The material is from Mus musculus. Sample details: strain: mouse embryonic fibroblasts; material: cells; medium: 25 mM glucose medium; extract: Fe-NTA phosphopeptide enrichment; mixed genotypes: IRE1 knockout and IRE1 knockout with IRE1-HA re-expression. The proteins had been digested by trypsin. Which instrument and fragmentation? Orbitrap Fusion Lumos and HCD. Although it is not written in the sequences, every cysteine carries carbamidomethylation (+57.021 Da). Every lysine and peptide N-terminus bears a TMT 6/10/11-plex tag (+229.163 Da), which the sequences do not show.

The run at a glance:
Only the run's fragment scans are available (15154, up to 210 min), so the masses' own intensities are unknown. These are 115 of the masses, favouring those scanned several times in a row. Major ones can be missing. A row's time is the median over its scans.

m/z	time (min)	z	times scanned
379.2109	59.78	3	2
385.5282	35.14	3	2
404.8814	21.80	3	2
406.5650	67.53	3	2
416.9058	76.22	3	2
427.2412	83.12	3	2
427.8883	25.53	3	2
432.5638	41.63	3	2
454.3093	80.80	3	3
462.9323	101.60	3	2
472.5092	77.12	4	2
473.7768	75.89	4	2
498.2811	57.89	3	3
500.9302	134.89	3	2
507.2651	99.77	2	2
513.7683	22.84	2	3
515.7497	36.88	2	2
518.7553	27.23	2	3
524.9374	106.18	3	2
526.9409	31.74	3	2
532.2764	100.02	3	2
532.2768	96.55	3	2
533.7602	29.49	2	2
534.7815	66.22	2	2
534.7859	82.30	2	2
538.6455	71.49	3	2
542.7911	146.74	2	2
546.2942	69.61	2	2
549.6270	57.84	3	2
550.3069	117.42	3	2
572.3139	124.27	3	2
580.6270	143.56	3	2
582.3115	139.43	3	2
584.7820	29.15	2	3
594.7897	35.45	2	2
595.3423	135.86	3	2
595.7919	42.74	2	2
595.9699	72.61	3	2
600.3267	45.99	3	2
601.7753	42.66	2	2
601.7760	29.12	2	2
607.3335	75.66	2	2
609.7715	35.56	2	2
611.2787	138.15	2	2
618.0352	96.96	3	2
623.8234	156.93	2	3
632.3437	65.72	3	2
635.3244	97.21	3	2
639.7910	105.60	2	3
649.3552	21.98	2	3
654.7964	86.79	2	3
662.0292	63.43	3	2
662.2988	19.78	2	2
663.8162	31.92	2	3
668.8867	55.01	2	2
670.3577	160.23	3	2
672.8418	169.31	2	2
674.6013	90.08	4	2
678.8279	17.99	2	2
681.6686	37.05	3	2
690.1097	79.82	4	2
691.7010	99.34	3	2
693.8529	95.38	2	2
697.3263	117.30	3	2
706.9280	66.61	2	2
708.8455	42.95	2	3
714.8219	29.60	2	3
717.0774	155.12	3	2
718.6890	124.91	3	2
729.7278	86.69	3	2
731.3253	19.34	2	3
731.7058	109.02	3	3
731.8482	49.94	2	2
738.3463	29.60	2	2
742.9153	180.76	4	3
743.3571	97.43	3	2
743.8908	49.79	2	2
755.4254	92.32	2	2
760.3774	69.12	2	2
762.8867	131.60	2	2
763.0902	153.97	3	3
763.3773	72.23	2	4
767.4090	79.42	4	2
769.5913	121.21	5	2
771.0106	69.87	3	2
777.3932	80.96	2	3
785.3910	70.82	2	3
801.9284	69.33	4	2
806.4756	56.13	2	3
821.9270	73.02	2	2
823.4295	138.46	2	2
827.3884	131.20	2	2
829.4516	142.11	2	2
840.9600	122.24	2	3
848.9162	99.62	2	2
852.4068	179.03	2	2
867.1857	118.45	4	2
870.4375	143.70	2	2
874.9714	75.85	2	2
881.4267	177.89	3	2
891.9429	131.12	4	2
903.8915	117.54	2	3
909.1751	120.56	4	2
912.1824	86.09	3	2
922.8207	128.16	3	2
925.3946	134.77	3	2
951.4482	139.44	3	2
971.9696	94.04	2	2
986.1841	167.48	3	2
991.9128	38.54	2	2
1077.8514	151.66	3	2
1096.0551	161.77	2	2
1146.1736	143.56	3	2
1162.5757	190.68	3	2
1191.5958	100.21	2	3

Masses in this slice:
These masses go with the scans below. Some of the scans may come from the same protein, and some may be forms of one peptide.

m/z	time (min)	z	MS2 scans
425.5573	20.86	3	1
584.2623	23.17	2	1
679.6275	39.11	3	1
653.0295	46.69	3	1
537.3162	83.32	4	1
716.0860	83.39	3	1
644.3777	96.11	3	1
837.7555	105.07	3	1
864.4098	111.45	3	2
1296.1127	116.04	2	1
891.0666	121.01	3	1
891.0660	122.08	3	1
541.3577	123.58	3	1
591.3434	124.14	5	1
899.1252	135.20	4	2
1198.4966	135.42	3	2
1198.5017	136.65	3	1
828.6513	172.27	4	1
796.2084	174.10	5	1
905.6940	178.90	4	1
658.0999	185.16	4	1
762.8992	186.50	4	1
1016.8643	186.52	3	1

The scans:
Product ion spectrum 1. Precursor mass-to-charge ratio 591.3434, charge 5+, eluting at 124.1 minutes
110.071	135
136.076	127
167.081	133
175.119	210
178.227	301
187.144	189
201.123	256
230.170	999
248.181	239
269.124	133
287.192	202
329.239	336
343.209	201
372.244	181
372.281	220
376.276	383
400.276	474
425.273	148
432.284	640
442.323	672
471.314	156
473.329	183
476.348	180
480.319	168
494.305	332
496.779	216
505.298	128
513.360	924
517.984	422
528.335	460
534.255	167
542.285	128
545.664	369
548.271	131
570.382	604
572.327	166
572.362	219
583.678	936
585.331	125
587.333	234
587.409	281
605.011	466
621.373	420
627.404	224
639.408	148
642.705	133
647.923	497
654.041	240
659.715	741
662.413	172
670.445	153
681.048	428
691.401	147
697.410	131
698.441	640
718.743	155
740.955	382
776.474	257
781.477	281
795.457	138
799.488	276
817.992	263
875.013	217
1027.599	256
ID: VLAGQTLDINM[Oxidation]AGEPKPNRPK, 99%
Ions assigned:
* 376.276 = y1
* 473.329 = y2
* 372.244 = y4++
* 647.923 = y7++
* 432.284 = y7+++
* 740.955 = y9++
* 494.305 = y9+++
* 776.474 = y10++
* 517.984 = y10+++
* 605.011 = y12+++
* 642.705 = y13+++
* 681.048 = y14+++
* 718.743 = y15+++
* 329.239 = b1
* 442.323 = b2
* 513.360 = b3
* 570.382 = b4
* 698.441 = b5
* 799.488 = b6
* 1027.599 = b8
* 639.408 = y7-NH3++
* 781.477 = b6-H2O
* 670.445 = a5
* 230.170 = intact tag

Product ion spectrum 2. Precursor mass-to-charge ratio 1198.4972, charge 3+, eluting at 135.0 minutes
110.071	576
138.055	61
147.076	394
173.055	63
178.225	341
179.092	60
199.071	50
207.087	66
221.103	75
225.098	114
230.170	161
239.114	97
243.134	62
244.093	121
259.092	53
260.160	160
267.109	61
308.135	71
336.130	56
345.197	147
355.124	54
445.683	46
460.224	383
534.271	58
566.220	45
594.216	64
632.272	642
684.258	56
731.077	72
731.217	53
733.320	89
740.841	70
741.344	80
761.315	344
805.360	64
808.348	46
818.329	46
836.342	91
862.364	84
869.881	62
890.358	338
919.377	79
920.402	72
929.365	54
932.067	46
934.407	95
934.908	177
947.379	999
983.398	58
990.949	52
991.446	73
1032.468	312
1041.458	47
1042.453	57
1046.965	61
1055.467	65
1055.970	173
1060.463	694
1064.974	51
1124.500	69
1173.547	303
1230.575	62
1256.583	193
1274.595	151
ID: DDGDEEGLLTHS[Phospho]EEELEHSQDTDAEDGALQ, 95%
Ions assigned:
* 147.076 = y1
* 260.160 = y2
* 345.197 = b1
* 460.224 = b2
* 632.272 = b4
* 761.315 = b5
* 890.358 = b6
* 947.379 = b7
* 1060.463 = b8
* 1173.547 = b9
* 1274.595 = b10
* 983.398 = b15++
* 243.134 = y2-NH3
* 929.365 = b7-H2O
* 1042.453 = b8-H2O
* 1256.583 = b10-H2O
* 740.841 = b12-H3PO4++
* 805.360 = b13-H3PO4++
* 869.881 = b14-H3PO4++
* 934.407 = b15-H3PO4++
* 990.949 = b16-H3PO4++
* 1055.467 = b17-H3PO4++
* 733.320 = a5
* 862.364 = a6
* 1032.468 = a8
* 173.055 = int. DG
* 207.087 = int. HS-H2O
* 221.103 = int. TH-H2O
* 225.098 = int. HS
* 239.114 = int. TH
* 244.093 = int. QD
* 259.092 = int. EE
* 267.109 = int. EH
* 110.071 = H immonium
* 230.170 = intact tag
* 741.344 = b12-H3PO4++ isotope
* 934.908 = b15-H3PO4++ isotope
* 991.446 = b16-H3PO4++ isotope

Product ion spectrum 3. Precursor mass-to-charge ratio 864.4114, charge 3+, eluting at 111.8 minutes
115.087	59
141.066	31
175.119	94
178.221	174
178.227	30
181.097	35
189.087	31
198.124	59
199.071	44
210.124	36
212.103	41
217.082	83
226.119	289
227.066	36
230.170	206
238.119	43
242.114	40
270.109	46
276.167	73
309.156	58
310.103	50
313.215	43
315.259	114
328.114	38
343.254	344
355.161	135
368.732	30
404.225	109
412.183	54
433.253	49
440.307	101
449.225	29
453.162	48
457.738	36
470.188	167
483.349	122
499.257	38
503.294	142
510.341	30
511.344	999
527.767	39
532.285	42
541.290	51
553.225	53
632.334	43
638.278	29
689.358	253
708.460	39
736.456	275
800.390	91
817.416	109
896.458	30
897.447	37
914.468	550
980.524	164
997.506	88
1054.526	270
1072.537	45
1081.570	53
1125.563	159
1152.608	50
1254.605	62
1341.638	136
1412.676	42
ID: LPAPQEDTASEAGT[Phospho]PQGEVQTR, 99%
Ions assigned:
* 175.119 = y1
* 276.167 = y2
* 404.225 = y3
* 503.294 = y4
* 632.334 = y5
* 689.358 = y6
* 817.416 = y7
* 914.468 = y8
* 457.738 = y8++
* 343.254 = b1
* 440.307 = b2
* 511.344 = b3
* 736.456 = b5
* 980.524 = b7
* 1081.570 = b8
* 1152.608 = b9
* 800.390 = y7-NH3
* 896.458 = y8-H2O
* 897.447 = y8-NH3
* 449.225 = y8-NH3++
* 997.506 = y9-H3PO4
* 499.257 = y9-H3PO4++
* 1054.526 = y10-H3PO4
* 527.767 = y10-H3PO4++
* 1125.563 = y11-H3PO4
* 1254.605 = y12-H3PO4
* 1341.638 = y13-H3PO4
* 1412.676 = y14-H3PO4
* 315.259 = a1
* 483.349 = a3
* 708.460 = a5
* 189.087 = int. DT-CO
* 198.124 = int. PQ-CO
* 199.071 = int. DT-H2O
* 217.082 = int. DT
* 226.119 = int. PQ
* 355.161 = int. PQE
* 412.183 = int. PQGE
* 470.188 = int. PQED
* 638.278 = int. PAPQED
* 230.170 = intact tag

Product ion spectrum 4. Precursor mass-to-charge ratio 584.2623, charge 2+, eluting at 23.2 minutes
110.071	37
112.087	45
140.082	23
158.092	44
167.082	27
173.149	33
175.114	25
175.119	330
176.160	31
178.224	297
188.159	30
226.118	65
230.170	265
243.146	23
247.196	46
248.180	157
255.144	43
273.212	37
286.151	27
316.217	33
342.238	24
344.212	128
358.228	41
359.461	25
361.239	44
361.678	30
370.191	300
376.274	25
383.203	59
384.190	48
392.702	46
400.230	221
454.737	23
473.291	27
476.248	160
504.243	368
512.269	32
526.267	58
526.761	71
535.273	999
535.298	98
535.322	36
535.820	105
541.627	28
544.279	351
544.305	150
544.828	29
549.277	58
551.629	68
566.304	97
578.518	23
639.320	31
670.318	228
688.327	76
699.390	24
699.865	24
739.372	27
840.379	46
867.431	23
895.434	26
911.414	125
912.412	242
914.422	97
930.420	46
ID: NCPS[Phospho]PQR, 95%
Ions assigned:
* 175.119 = y1
* 400.230 = y3
* 344.212 = b1
* 504.243 = b2
* 158.092 = y1-NH3
* 286.151 = y2-NH3
* 383.203 = y3-NH3
* 566.304 = y5-H3PO4
* 670.318 = b4-H3PO4
* 895.434 = b6-H3PO4
* 316.217 = a1
* 476.248 = a2
* 535.273 = prec-H3PO4++
* 226.118 = int. PQ
* 112.087 = R-NH3 immonium
* 230.170 = intact tag

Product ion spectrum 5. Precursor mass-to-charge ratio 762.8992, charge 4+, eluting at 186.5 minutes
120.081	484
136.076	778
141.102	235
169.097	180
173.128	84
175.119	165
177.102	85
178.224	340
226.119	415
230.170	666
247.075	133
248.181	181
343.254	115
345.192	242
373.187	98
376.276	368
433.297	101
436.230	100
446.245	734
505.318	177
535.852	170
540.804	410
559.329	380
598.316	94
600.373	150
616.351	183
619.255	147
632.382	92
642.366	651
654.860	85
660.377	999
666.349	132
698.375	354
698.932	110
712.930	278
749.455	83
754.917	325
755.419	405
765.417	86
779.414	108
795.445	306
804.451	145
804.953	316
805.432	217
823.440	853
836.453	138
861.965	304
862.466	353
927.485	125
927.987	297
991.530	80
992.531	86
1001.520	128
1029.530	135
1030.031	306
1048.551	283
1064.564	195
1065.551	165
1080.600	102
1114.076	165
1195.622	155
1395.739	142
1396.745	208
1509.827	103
ID: TDITYPAGFMDVISIDKTGENFR, 99%
Ions assigned:
* 175.119 = y1
* 436.230 = y3
* 1080.600 = y7
* 540.804 = y7++
* 598.316 = y8++
* 654.860 = y9++
* 1395.739 = y10
* 698.375 = y10++
* 754.917 = y11++
* 804.451 = y12++
* 861.965 = y13++
* 927.485 = y14++
* 1029.530 = y16++
* 446.245 = b2
* 559.329 = b3
* 660.377 = b4
* 823.440 = b5
* 991.530 = b7
* 1048.551 = b8
* 1195.622 = b9
* 795.445 = y12-H2O++
* 642.366 = b4-H2O
* 805.432 = b5-H2O
* 632.382 = a4
* 141.102 = int. PA-CO
* 169.097 = int. PA
* 226.119 = int. PAG
* 247.075 = int. MD
* 373.187 = int. PAGF
* 619.255 = int. PAGFMD
* 120.081 = F immonium
* 136.076 = Y immonium
* 230.170 = intact tag
* 755.419 = y11++ isotope
* 862.466 = y13++ isotope
* 992.531 = b7 isotope
* 1030.031 = y16++ isotope
* 1396.745 = y10 isotope

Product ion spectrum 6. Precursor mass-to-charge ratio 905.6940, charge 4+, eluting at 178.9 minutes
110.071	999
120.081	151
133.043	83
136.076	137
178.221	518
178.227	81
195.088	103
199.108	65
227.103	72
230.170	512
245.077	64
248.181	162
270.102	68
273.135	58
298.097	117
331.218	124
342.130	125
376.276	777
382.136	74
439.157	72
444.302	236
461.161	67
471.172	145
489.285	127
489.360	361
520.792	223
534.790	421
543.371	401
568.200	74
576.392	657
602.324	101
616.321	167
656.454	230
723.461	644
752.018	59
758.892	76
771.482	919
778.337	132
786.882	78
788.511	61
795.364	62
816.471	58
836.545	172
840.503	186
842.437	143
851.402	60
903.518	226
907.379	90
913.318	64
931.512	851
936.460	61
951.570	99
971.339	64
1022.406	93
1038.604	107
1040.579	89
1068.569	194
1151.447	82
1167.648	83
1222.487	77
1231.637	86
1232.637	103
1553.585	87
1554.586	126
ID: TLVLDCHYPEDEIGHEDEAESDIFSIK, 99%
Ions assigned:
* 376.276 = y1
* 489.360 = y2
* 576.392 = y3
* 723.461 = y4
* 836.545 = y5
* 951.570 = y6
* 1038.604 = y7
* 1167.648 = y8
* 331.218 = b1
* 444.302 = b2
* 543.371 = b3
* 656.454 = b4
* 771.482 = b5
* 931.512 = b6
* 1068.569 = b7
* 534.790 = b7++
* 1231.637 = b8
* 616.321 = b8++
* 786.882 = b11++
* 851.402 = b12++
* 936.460 = b14++
* 903.518 = a6
* 1040.579 = a7
* 195.088 = int. GH
* 199.108 = int. PE-CO
* 227.103 = int. PE
* 245.077 = int. ED
* 270.102 = int. CH-CO
* 298.097 = int. CH
* 342.130 = int. PED
* 382.136 = int. HED
* 439.157 = int. GHED
* 461.161 = int. CHY
* 471.172 = int. PEDE
* 110.071 = H immonium
* 120.081 = F immonium
* 133.043 = C(cam) immonium
* 136.076 = Y immonium
* 230.170 = intact tag
* 1232.637 = b8 isotope

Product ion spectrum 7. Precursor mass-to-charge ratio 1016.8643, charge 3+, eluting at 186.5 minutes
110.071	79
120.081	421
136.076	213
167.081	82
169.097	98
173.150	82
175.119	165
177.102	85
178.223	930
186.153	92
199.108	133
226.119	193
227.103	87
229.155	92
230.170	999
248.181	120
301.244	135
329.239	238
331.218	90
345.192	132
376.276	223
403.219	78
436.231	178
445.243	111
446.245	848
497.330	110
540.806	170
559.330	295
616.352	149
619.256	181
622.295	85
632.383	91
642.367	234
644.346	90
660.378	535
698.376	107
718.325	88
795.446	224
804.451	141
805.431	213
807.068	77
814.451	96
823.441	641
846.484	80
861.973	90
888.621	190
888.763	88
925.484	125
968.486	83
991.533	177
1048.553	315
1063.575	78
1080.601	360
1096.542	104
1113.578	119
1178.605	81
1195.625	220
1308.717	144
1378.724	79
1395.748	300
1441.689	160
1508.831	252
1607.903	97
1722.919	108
The same neutral mass as scan 5, at another charge and at about the same time. The peaks in common include scan 5's y1, y3, y7, y7++, y10, y10++, y12++ and y13++.
ID: TDITYPAGFMDVISIDKTGENFR, 99%
Ions assigned:
* 175.119 = y1
* 436.231 = y3
* 622.295 = y5
* 1080.601 = y7
* 540.806 = y7++
* 1308.717 = y9
* 1395.748 = y10
* 698.376 = y10++
* 1508.831 = y11
* 1607.903 = y12
* 804.451 = y12++
* 1722.919 = y13
* 861.973 = y13++
* 1113.578 = y18++
* 331.218 = b1
* 446.245 = b2
* 559.330 = b3
* 660.378 = b4
* 823.441 = b5
* 991.533 = b7
* 1048.553 = b8
* 1195.625 = b9
* 1441.689 = b11
* 1063.575 = y7-NH3
* 1178.605 = y8-NH3
* 1378.724 = y10-NH3
* 795.446 = y12-H2O++
* 642.367 = b4-H2O
* 805.431 = b5-H2O
* 632.383 = a4
* 169.097 = int. PA
* 226.119 = int. PAG
* 619.256 = int. PAGFMD
* 120.081 = F immonium
* 136.076 = Y immonium
* 230.170 = intact tag

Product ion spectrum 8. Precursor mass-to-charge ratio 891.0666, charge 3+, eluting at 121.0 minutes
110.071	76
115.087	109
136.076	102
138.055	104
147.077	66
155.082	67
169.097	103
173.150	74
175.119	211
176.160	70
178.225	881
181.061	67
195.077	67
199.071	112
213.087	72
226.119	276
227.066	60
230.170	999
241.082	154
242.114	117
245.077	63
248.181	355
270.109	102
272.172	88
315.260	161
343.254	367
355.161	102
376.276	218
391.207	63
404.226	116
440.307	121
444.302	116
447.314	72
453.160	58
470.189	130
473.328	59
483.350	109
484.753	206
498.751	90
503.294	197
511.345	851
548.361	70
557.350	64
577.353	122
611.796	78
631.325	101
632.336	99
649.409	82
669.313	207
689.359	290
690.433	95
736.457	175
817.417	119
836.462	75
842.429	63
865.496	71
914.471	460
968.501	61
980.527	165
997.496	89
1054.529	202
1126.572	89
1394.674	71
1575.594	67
Against scan 3, this peptide measures about 79.97 Da heavier. Recurring here: that scan's b7, y1, y3, y4, y5, y6, y7 and y8.
ID: LPAPQEDTAS[Phospho]EAGT[Phospho]PQGEVQTR, 60%; alternatively LPAPQEDT[Phospho]ASEAGT[Phospho]PQGEVQTR, 35%
Ions assigned, assuming the first:
* 175.119 = y1
* 404.226 = y3
* 503.294 = y4
* 632.336 = y5
* 689.359 = y6
* 817.417 = y7
* 914.471 = y8
* 343.254 = b1
* 440.307 = b2
* 511.345 = b3
* 736.457 = b5
* 865.496 = b6
* 980.527 = b7
* 1054.529 = y10-H3PO4
* 315.260 = a1
* 483.350 = a3
* 355.161 = int. PQE
* 470.189 = int. PQED
* 230.170 = intact tag

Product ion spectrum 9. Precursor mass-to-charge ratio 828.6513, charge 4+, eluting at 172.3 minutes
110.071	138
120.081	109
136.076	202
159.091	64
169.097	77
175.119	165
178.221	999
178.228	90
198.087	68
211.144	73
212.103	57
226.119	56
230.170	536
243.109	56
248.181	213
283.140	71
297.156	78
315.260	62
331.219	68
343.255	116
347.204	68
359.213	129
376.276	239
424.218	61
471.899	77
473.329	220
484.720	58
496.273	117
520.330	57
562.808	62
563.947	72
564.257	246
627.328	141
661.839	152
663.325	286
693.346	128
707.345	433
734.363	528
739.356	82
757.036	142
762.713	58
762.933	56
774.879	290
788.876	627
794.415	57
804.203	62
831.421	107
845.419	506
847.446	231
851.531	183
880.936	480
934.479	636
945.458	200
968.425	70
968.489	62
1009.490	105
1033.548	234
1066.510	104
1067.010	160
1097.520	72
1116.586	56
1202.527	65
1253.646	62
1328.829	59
ID: EHPDRFIECYIAEQNM[Oxidation]VSIAVGCATR, 99%
Ions assigned:
* 175.119 = y1
* 347.204 = y3
* 564.257 = y5
* 663.325 = y6
* 734.363 = y7
* 847.446 = y8
* 934.479 = y9
* 1033.548 = y10
* 359.213 = b1
* 496.273 = b2
* 562.808 = b7++
* 1253.646 = b8
* 627.328 = b8++
* 707.345 = b9++
* 471.899 = b9+++
* 788.876 = b10++
* 845.419 = b11++
* 563.947 = b11+++
* 880.936 = b12++
* 945.458 = b13++
* 1009.490 = b14++
* 1066.510 = b15++
* 1116.586 = y11-CH4SO
* 331.219 = a1
* 243.109 = int. QN
* 110.071 = H immonium
* 120.081 = F immonium
* 136.076 = Y immonium
* 230.170 = intact tag
* 1067.010 = b15++ isotope

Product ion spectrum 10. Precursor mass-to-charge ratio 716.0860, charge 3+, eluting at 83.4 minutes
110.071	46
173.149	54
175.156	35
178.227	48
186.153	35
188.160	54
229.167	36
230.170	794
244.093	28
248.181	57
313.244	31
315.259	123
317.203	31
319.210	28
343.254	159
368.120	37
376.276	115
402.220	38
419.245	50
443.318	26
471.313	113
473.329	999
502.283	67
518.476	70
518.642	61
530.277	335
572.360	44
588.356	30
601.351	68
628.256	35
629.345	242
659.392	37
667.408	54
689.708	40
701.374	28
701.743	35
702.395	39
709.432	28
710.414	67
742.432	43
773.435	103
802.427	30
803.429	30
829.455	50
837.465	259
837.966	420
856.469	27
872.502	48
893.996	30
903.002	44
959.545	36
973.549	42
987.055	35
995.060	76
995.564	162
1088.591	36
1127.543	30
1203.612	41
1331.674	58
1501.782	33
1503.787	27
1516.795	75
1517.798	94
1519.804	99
ID: IQTSNVTNKNDPK, 99%
Ions assigned:
* 376.276 = y1
* 473.329 = y2
* 588.356 = y3
* 702.395 = y4
* 343.254 = b1
* 471.313 = b2
* 572.360 = b3
* 659.392 = b4
* 773.435 = b5
* 872.502 = b6
* 973.549 = b7
* 837.465 = b11++
* 893.996 = y12-NH3++
* 315.259 = a1
* 443.318 = a2
* 710.414 = prec-NH3+++
* 701.374 = int. NKND
* 230.170 = intact tag
* 837.966 = b11++ isotope

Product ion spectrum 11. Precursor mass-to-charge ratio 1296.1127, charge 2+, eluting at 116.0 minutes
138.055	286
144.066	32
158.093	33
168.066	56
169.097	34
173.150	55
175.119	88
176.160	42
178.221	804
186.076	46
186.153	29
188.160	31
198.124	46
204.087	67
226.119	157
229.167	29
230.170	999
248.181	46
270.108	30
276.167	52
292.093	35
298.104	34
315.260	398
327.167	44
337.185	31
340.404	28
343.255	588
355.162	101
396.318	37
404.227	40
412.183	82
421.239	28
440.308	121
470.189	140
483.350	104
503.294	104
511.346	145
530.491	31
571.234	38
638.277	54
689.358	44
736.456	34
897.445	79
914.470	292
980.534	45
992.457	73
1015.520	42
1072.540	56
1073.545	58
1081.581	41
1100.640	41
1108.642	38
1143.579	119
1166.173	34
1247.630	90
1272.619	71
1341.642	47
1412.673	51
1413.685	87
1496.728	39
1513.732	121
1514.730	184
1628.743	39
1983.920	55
Same neutral mass as scan 3, in a different charge state, but 4 min later. A modification may sit on another residue here, which would move the fragments between the two sites. Shared peaks include that scan's b7, b8, y1, y2, y3, y4, y6 and y8.
ID: LPAPQEDTAS[Phospho]EAGTPQGEVQTR, 99%
Ions assigned:
* 175.119 = y1
* 276.167 = y2
* 404.227 = y3
* 503.294 = y4
* 689.358 = y6
* 914.470 = y8
* 1015.520 = y9
* 1072.540 = y10
* 1143.579 = y11
* 1272.619 = y12
* 343.255 = b1
* 440.308 = b2
* 511.346 = b3
* 736.456 = b5
* 980.534 = b7
* 1081.581 = b8
* 158.093 = y1-NH3
* 897.445 = y8-NH3
* 1341.642 = y13-H3PO4
* 1412.673 = y14-H3PO4
* 1513.732 = y15-H3PO4
* 1628.743 = y16-H3PO4
* 315.260 = a1
* 483.350 = a3
* 327.167 = int. TPQ
* 355.162 = int. PQE
* 412.183 = int. PQGE
* 470.189 = int. PQED
* 571.234 = int. PQEDT
* 638.277 = int. PAPQED
* 230.170 = intact tag
* 1073.545 = y10 isotope
* 1514.730 = y15-H3PO4 isotope

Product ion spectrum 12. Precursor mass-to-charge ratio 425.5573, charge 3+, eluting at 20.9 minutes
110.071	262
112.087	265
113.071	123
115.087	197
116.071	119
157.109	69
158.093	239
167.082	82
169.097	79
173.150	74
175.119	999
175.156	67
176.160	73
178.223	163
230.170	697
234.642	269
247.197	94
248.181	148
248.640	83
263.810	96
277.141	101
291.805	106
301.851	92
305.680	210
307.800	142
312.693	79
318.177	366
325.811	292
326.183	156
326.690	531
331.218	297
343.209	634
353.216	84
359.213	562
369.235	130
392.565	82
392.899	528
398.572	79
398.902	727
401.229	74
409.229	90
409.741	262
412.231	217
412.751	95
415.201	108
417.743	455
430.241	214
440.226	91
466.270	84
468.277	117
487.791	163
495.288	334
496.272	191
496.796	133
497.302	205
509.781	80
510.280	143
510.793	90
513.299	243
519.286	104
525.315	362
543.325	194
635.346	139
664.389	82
ID: EHRLS[Phospho]PAR, 99%
Ions assigned:
* 175.119 = y1
* 343.209 = y3
* 359.213 = b1
* 496.272 = b2
* 248.640 = b2++
* 326.690 = b3++
* 157.109 = y1-H2O
* 158.093 = y1-NH3
* 326.183 = y3-NH3
* 412.231 = y4-H3PO4
* 525.315 = y5-H3PO4
* 409.741 = y7-H3PO4++
* 635.346 = b3-NH3
* 318.177 = b3-NH3++
* 417.743 = b5-H3PO4++
* 466.270 = b6-H3PO4++
* 331.218 = a1
* 468.277 = a2
* 392.899 = prec-H3PO4+++
* 169.097 = int. PA
* 110.071 = H immonium
* 112.087 = R-NH3 immonium
* 230.170 = intact tag

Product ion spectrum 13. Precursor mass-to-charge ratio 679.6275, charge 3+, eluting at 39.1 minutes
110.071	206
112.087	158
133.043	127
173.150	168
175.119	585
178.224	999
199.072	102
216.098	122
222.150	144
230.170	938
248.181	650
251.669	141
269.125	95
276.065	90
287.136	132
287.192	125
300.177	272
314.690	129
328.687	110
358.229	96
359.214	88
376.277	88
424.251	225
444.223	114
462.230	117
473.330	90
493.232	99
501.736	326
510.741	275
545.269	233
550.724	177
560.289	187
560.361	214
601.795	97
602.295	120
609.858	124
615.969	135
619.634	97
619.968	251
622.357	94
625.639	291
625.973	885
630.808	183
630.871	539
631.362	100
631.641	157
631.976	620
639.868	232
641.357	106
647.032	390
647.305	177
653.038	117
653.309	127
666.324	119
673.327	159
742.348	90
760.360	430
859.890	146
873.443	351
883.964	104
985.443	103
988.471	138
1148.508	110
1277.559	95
ID: GRSS[Phospho]GACDISQM[Oxidation]SAER, 60%; alternatively GRS[Phospho]SGACDISQM[Oxidation]SAER, 40%
Ions assigned, assuming the first:
* 175.119 = y1
* 462.230 = y4
* 287.192 = b1
* 222.150 = b2++
* 550.724 = b8++
* 287.136 = y2-NH3
* 444.223 = y4-H2O
* 545.269 = y5-CH4SO
* 673.327 = y6-CH4SO
* 760.360 = y7-CH4SO
* 873.443 = y8-CH4SO
* 988.471 = y9-CH4SO
* 1148.508 = y10-CH4SO
* 300.177 = b4-H3PO4++
* 328.687 = b5-H3PO4++
* 501.736 = b8-H3PO4++
* 601.795 = b10-H3PO4++
* 112.087 = R-NH3 immonium
* 133.043 = C(cam) immonium
* 230.170 = intact tag
* 602.295 = b10-H3PO4++ isotope

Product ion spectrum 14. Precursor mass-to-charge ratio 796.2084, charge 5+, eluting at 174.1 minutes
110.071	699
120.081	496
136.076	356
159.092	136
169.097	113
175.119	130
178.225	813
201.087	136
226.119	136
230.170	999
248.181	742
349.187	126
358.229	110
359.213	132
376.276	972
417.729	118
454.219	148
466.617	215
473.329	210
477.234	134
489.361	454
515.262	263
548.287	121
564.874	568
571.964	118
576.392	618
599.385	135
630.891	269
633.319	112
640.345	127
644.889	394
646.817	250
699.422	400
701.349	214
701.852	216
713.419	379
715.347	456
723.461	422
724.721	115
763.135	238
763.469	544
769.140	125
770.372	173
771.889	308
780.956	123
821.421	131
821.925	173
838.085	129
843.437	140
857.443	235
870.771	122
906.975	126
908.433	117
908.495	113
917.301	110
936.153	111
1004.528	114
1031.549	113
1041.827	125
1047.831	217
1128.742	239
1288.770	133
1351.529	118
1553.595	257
Relative to scan 6, this peptide measures about 357.26 Da heavier. Recurring here: that scan's y1, y2, y3 and y4. Moved by the same mass, divided by the ion's charge: that scan's b5 to 1128.742 (b6 here), b6 to 1288.770 (b7 here), b7++ to 713.419 (b8++ here).
ID: KTLVLDCHYPEDEIGHEDEAESDIFSIK, 90%
Ions assigned:
* 376.276 = y1
* 489.361 = y2
* 576.392 = y3
* 723.461 = y4
* 1128.742 = b6
* 564.874 = b6++
* 1288.770 = b7
* 644.889 = b7++
* 713.419 = b8++
* 724.721 = b14+++
* 870.771 = b18+++
* 1047.831 = b23+++
* 110.071 = H immonium
* 120.081 = F immonium
* 136.076 = Y immonium
* 230.170 = intact tag

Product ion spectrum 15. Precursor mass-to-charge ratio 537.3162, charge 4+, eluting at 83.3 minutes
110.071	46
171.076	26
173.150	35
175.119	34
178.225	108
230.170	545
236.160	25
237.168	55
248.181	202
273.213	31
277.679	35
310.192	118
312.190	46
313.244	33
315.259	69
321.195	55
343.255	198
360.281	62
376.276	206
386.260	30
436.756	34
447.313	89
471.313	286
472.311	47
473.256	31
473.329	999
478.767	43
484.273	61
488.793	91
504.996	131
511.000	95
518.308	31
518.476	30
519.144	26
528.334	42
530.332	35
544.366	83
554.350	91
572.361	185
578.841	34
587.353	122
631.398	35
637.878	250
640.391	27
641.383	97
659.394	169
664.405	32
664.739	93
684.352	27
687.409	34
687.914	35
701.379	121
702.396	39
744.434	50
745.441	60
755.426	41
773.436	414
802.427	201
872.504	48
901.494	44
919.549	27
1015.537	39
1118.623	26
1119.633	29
Same neutral mass as scan 10, at another charge and at about the same time. Recurring here: that scan's b2, b3, b4, b5, b6, y1, y2 and y4.
ID: IQTSNVTNKNDPK, 99%
Ions assigned:
* 376.276 = y1
* 473.329 = y2
* 237.168 = y2++
* 702.396 = y4
* 530.332 = y5++
* 587.353 = y6++
* 637.878 = y7++
* 687.409 = y8++
* 744.434 = y9++
* 343.255 = b1
* 471.313 = b2
* 572.361 = b3
* 659.394 = b4
* 773.436 = b5
* 872.504 = b6
* 578.841 = y6-NH3++
* 554.350 = b3-H2O
* 641.383 = b4-H2O
* 755.426 = b5-H2O
* 315.259 = a1
* 544.366 = a3
* 631.398 = a4
* 745.441 = a5
* 472.311 = int. NK
* 701.379 = int. NKND
* 230.170 = intact tag
* 687.914 = y8++ isotope

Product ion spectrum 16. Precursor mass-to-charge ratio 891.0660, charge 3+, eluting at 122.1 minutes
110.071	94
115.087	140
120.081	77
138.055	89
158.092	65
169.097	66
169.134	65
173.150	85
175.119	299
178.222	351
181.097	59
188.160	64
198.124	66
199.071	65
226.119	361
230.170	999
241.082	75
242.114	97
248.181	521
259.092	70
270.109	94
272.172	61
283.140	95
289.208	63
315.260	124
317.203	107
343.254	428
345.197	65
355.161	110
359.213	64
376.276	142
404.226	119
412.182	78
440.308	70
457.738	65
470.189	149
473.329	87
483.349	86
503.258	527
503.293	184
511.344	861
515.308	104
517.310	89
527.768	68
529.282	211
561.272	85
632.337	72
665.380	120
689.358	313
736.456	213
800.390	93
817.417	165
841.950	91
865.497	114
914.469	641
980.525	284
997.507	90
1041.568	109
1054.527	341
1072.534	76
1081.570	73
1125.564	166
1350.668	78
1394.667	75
Compared with scan 3, this peptide measures about 79.96 Da heavier. The peaks in common include scan 3's y1, y3, y4, y5, y6, y7, y8 and y8++.
ID: LPAPQEDTAS[Phospho]EAGT[Phospho]PQGEVQTR, 90%; alternatively LPAPQEDT[Phospho]ASEAGT[Phospho]PQGEVQTR, 5%
Ions assigned, assuming the first:
* 175.119 = y1
* 404.226 = y3
* 503.293 = y4
* 632.337 = y5
* 689.358 = y6
* 817.417 = y7
* 914.469 = y8
* 457.738 = y8++
* 343.254 = b1
* 440.308 = b2
* 511.344 = b3
* 736.456 = b5
* 865.497 = b6
* 980.525 = b7
* 1081.570 = b8
* 158.092 = y1-NH3
* 800.390 = y7-NH3
* 997.507 = y9-H3PO4
* 1054.527 = y10-H3PO4
* 527.768 = y10-H3PO4++
* 1125.564 = y11-H3PO4
* 1350.668 = b11-H3PO4
* 315.260 = a1
* 483.349 = a3
* 169.097 = int. PA
* 198.124 = int. PQ-CO
* 226.119 = int. PQ
* 283.140 = int. PQG
* 355.161 = int. PQE
* 412.182 = int. PQGE
* 470.189 = int. PQED
* 230.170 = intact tag

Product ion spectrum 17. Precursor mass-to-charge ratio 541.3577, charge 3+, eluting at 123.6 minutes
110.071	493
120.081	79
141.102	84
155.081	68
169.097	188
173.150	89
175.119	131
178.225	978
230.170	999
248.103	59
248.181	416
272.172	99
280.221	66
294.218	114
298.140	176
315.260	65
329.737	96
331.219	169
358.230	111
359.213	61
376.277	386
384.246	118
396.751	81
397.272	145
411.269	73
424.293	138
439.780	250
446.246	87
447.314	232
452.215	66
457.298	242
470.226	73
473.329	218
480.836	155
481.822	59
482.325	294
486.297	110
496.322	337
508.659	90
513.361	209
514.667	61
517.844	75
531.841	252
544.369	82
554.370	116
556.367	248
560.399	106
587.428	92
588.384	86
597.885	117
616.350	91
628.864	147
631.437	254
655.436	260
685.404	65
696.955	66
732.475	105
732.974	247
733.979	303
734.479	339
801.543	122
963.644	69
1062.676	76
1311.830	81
ID: KAYGLALAK, 99%
Ions assigned:
* 376.277 = y1
* 447.314 = y2
* 560.399 = y3
* 631.437 = y4
* 801.543 = y6
* 587.428 = b1
* 294.218 = b1++
* 329.737 = b2++
* 411.269 = b3++
* 439.780 = b4++
* 496.322 = b5++
* 1062.676 = b6
* 531.841 = b6++
* 588.384 = b7++
* 230.170 = intact tag

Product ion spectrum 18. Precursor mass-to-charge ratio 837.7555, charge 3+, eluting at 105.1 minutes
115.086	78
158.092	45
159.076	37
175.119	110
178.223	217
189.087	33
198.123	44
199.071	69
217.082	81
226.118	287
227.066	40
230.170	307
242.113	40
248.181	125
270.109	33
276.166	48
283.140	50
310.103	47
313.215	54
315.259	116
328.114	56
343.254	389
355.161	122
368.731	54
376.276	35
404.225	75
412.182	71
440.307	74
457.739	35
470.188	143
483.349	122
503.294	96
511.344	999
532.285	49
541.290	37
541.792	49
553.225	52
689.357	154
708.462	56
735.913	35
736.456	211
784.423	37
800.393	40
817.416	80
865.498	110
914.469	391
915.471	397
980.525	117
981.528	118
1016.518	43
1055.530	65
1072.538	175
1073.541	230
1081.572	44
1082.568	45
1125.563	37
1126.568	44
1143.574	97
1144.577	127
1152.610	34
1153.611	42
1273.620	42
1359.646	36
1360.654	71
Compared with scan 11, the neutral mass is about 79.97 Da lighter. Recurring here: scan 11's y1, y2, y3, y4, y6, y8, y10 and y11.
ID: LPAPQEDTASEAGTPQGEVQTR, 99%
Ions assigned:
* 175.119 = y1
* 276.166 = y2
* 404.225 = y3
* 503.294 = y4
* 689.357 = y6
* 817.416 = y7
* 914.469 = y8
* 457.739 = y8++
* 1072.538 = y10
* 1143.574 = y11
* 1359.646 = y13
* 343.254 = b1
* 440.307 = b2
* 511.344 = b3
* 736.456 = b5
* 865.498 = b6
* 980.525 = b7
* 1081.572 = b8
* 1152.610 = b9
* 158.092 = y1-NH3
* 800.393 = y7-NH3
* 1125.563 = y11-H2O
* 315.259 = a1
* 483.349 = a3
* 708.462 = a5
* 159.076 = int. AS
* 189.087 = int. DT-CO
* 198.123 = int. PQ-CO
* 199.071 = int. DT-H2O
* 217.082 = int. DT
* 226.118 = int. PQ
* 283.140 = int. PQG
* 355.161 = int. PQE
* 412.182 = int. PQGE
* 470.188 = int. PQED
* 230.170 = intact tag
* 915.471 = y8 isotope
* 981.528 = b7 isotope
* 1073.541 = y10 isotope
* 1082.568 = b8 isotope
* 1126.568 = y11-H2O isotope
* 1144.577 = y11 isotope
* 1153.611 = b9 isotope

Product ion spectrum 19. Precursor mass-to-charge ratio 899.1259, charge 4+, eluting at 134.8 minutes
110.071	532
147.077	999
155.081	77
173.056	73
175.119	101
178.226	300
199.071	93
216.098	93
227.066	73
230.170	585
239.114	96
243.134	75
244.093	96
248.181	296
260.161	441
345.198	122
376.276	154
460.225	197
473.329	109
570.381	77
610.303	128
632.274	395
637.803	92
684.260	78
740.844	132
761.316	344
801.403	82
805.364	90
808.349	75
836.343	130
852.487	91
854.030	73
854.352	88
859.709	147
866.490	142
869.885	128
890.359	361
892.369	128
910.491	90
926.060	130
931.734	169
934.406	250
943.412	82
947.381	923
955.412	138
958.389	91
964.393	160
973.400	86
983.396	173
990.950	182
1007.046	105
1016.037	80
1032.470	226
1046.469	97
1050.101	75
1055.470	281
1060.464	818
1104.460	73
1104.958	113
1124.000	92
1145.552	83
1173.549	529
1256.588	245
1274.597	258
The same neutral mass as scan 2, at another charge and at about the same time. Recurring here: scan 2's b6, b7, b8, b9, b10, b15++, y1 and y2.
ID: DDGDEEGLLTHS[Phospho]EEELEHSQDTDAEDGALQ, 98%
Ions assigned:
* 147.077 = y1
* 260.161 = y2
* 345.198 = b1
* 460.225 = b2
* 632.274 = b4
* 761.316 = b5
* 890.359 = b6
* 947.381 = b7
* 1060.464 = b8
* 1173.549 = b9
* 1274.597 = b10
* 854.352 = b13++
* 983.396 = b15++
* 1104.460 = b17++
* 854.030 = b20+++
* 892.369 = b21+++
* 964.393 = b23+++
* 243.134 = y2-NH3
* 1256.588 = b10-H2O
* 740.844 = b12-H3PO4++
* 805.364 = b13-H3PO4++
* 869.885 = b14-H3PO4++
* 934.406 = b15-H3PO4++
* 990.950 = b16-H3PO4++
* 1055.470 = b17-H3PO4++
* 1124.000 = b18-H3PO4++
* 1032.470 = a8
* 1145.552 = a9
* 173.056 = int. DG
* 216.098 = int. SQ
* 239.114 = int. TH
* 244.093 = int. QD
* 110.071 = H immonium
* 230.170 = intact tag
* 1104.958 = b17++ isotope

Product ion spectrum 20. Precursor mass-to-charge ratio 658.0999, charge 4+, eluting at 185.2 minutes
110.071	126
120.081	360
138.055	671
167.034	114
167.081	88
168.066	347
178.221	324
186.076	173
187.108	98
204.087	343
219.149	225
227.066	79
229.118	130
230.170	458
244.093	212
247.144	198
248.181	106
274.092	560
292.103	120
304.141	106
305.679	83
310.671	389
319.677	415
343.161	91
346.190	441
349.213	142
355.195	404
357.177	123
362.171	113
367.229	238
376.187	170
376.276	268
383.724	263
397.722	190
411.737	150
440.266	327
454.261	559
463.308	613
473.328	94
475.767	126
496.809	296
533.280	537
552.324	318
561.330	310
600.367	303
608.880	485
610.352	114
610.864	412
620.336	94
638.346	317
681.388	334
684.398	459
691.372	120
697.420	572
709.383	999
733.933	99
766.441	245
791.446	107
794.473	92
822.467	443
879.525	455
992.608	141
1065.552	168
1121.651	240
ID: HSPSALQDVFVELLS[Phospho]PHSK, 99%
Ions assigned:
* 376.276 = y1
* 463.308 = y2
* 600.367 = y3
* 697.420 = y4
* 349.213 = y4++
* 367.229 = b1
* 454.261 = b2
* 638.346 = b4
* 319.677 = b4++
* 709.383 = b5
* 355.195 = b5++
* 822.467 = b6
* 411.737 = b6++
* 475.767 = b7++
* 1065.552 = b8
* 533.280 = b8++
* 766.441 = y5-H3PO4
* 383.724 = y5-H3PO4++
* 879.525 = y6-H3PO4
* 440.266 = y6-H3PO4++
* 992.608 = y7-H3PO4
* 496.809 = y7-H3PO4++
* 1121.651 = y8-H3PO4
* 561.330 = y8-H3PO4++
* 610.864 = y9-H3PO4++
* 684.398 = y10-H3PO4++
* 733.933 = y11-H3PO4++
* 791.446 = y12-H3PO4++
* 620.336 = b4-H2O
* 310.671 = b4-H2O++
* 691.372 = b5-H2O
* 346.190 = b5-H2O++
* 610.352 = a4
* 681.388 = a5
* 794.473 = a6
* 219.149 = int. VF-CO
* 229.118 = int. VE
* 244.093 = int. QD
* 247.144 = int. VF
* 343.161 = int. QDV
* 357.177 = int. LQD
* 362.171 = int. DVF
* 376.187 = int. FVE
* 110.071 = H immonium
* 120.081 = F immonium
* 230.170 = intact tag

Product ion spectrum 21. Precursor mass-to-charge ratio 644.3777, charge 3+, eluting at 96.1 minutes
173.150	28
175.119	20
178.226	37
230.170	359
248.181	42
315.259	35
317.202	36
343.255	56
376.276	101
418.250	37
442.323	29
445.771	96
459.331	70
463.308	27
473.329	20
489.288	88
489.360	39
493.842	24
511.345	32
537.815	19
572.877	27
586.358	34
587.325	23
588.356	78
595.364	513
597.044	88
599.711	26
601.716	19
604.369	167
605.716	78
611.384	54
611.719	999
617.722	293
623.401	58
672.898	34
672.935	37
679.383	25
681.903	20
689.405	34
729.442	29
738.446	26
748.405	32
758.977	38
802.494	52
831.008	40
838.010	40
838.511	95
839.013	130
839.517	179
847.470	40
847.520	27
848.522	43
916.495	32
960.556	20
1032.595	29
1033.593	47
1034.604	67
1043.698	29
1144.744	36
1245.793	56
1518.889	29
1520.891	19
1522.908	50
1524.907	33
ID: STAVTTGS[Phospho]AKIK, 98%
Ions assigned:
* 376.276 = y1
* 489.360 = y2
* 459.331 = y4++
* 317.202 = b1
* 418.250 = b2
* 489.288 = b3
* 588.356 = b4
* 689.405 = b5
* 847.470 = b7
* 493.842 = y5-H3PO4++
* 1043.698 = y6-H3PO4
* 1144.744 = y7-H3PO4
* 572.877 = y7-H3PO4++
* 1245.793 = y8-H3PO4
* 623.401 = y8-H3PO4++
* 672.935 = y9-H3PO4++
* 758.977 = y11-H3PO4++
* 916.495 = b8-H3PO4
* 672.898 = b10-H3PO4++
* 729.442 = b11-H3PO4++
* 611.719 = prec-H3PO4+++
* 230.170 = intact tag

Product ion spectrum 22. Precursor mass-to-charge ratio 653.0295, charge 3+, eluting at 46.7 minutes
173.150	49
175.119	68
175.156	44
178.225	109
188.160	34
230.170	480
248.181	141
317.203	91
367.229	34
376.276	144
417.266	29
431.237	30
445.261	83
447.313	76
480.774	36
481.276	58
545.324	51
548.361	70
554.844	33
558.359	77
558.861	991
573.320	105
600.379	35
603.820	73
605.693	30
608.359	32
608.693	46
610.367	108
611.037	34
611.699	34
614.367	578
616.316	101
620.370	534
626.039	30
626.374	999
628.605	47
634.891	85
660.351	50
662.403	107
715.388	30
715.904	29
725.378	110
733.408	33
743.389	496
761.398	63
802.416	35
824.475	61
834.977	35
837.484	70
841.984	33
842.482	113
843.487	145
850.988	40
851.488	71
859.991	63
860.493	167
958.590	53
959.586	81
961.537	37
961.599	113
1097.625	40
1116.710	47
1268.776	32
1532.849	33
ID: SQQST[Phospho]PKNTAK, 99%
Ions assigned:
* 376.276 = y1
* 447.313 = y2
* 548.361 = y3
* 662.403 = y4
* 1116.710 = y6
* 558.861 = y6++
* 317.203 = b1
* 445.261 = b2
* 573.320 = b3
* 660.351 = b4
* 600.379 = y7-H3PO4++
* 743.389 = b5-H3PO4
* 417.266 = a2
* 545.324 = a3
* 620.370 = prec-H3PO4+++
* 230.170 = intact tag

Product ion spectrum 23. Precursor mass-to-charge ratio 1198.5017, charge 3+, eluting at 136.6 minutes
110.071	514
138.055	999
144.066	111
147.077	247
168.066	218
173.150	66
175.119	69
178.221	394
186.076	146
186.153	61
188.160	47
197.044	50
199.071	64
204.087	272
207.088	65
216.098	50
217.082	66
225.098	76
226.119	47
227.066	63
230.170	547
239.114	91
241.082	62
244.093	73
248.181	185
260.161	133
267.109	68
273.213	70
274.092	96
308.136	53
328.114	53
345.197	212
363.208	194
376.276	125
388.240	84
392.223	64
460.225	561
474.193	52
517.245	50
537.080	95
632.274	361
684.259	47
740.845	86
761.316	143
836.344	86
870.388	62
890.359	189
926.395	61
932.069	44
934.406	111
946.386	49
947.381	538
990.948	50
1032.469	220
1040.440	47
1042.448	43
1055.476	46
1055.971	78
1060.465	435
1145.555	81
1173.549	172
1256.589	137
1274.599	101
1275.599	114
Same neutral mass as scan 19, in a different charge state, but 2 min later. Recurring here: scan 19's b5, b6, b7, b8, b9, b10, y1 and y2.
ID: DDGDEEGLLTHS[Phospho]EEELEHSQDTDAEDGALQ, 95%; alternatively DDGDEEGLLT[Phospho]HSEEELEHSQDTDAEDGALQ, 5%
Ions assigned, assuming the first:
* 147.077 = y1
* 260.161 = y2
* 345.197 = b1
* 460.225 = b2
* 517.245 = b3
* 632.274 = b4
* 761.316 = b5
* 890.359 = b6
* 947.381 = b7
* 1060.465 = b8
* 1173.549 = b9
* 1274.599 = b10
* 1042.448 = b8-H2O
* 1256.589 = b10-H2O
* 740.845 = b12-H3PO4++
* 934.406 = b15-H3PO4++
* 990.948 = b16-H3PO4++
* 1055.476 = b17-H3PO4++
* 1032.469 = a8
* 1145.555 = a9
* 199.071 = int. DT-H2O
* 207.088 = int. HS-H2O
* 216.098 = int. SQ
* 217.082 = int. DT
* 225.098 = int. HS
* 239.114 = int. TH
* 244.093 = int. QD
* 267.109 = int. EH
* 110.071 = H immonium
* 230.170 = intact tag
* 1055.971 = b17-H3PO4++ isotope
* 1275.599 = b10 isotope

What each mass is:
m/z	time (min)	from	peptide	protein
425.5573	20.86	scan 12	EHRLS[Phospho]PAR	Mylk
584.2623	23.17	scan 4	NCPS[Phospho]PQR	Mylk
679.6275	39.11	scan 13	GRSS[Phospho]GACDISQM[Oxidation]SAER (site uncertain)	Baz1a
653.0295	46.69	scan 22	SQQST[Phospho]PKNTAK	Baz1a
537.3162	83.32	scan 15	IQTSNVTNKNDPK	Raly
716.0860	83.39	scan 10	IQTSNVTNKNDPK	Raly
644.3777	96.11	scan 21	STAVTTGS[Phospho]AKIK	Raly
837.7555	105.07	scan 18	LPAPQEDTASEAGTPQGEVQTR	Raly
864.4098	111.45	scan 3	LPAPQEDTASEAGT[Phospho]PQGEVQTR	Raly
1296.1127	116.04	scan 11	LPAPQEDTAS[Phospho]EAGTPQGEVQTR	Raly
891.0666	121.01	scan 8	LPAPQEDTAS[Phospho]EAGT[Phospho]PQGEVQTR (site uncertain)	Raly
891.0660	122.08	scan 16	LPAPQEDTAS[Phospho]EAGT[Phospho]PQGEVQTR (site uncertain)	Raly
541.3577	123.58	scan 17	KAYGLALAK	Tkt
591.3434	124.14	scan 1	VLAGQTLDINM[Oxidation]AGEPKPNRPK	Raly
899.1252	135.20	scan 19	DDGDEEGLLTHS[Phospho]EEELEHSQDTDAEDGALQ	Raly
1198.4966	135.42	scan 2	DDGDEEGLLTHS[Phospho]EEELEHSQDTDAEDGALQ	Raly
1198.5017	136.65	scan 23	DDGDEEGLLTHS[Phospho]EEELEHSQDTDAEDGALQ (site uncertain)	Raly
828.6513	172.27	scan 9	EHPDRFIECYIAEQNM[Oxidation]VSIAVGCATR	Tkt
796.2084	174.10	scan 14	KTLVLDCHYPEDEIGHEDEAESDIFSIK	C1qbp
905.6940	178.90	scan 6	TLVLDCHYPEDEIGHEDEAESDIFSIK	C1qbp
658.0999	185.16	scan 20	HSPSALQDVFVELLS[Phospho]PHSK	Baz1a
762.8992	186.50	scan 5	TDITYPAGFMDVISIDKTGENFR	Rps4x
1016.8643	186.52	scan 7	TDITYPAGFMDVISIDKTGENFR	Rps4x

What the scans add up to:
- Scans 1, 2, 3, 8, 10, 11, 15, 16, 18, 19, 21 and 23: 5 peptides of RNA-binding protein Raly (Raly, Q64012). These scans cover residues 5-17, 79-99, 170-181 and 261-312 of its 312 residues.
- Scans 4 and 12: 2 peptides of Myosin light chain kinase, smooth muscle (Mylk, Q6PDN3). These scans cover residues 286-292 and 598-605 of its 1941 residues.
- Scans 6 and 14: 2 peptides of Complement component 1 Q subcomponent-binding protein, mitochondrial (C1qbp, O35658). These scans cover residues 176-203 of its 278 residues.
- Scans 9 and 17: 2 peptides of Transketolase (Tkt, P40142). These scans cover residues 319-327 and 354-379 of its 623 residues.
- Scans 13, 20 and 22: 3 peptides of Bromodomain adjacent to zinc finger domain protein 1A (Baz1a, O88379). These scans cover residues 960-975, 1299-1309 and 1338-1356 of its 1555 residues.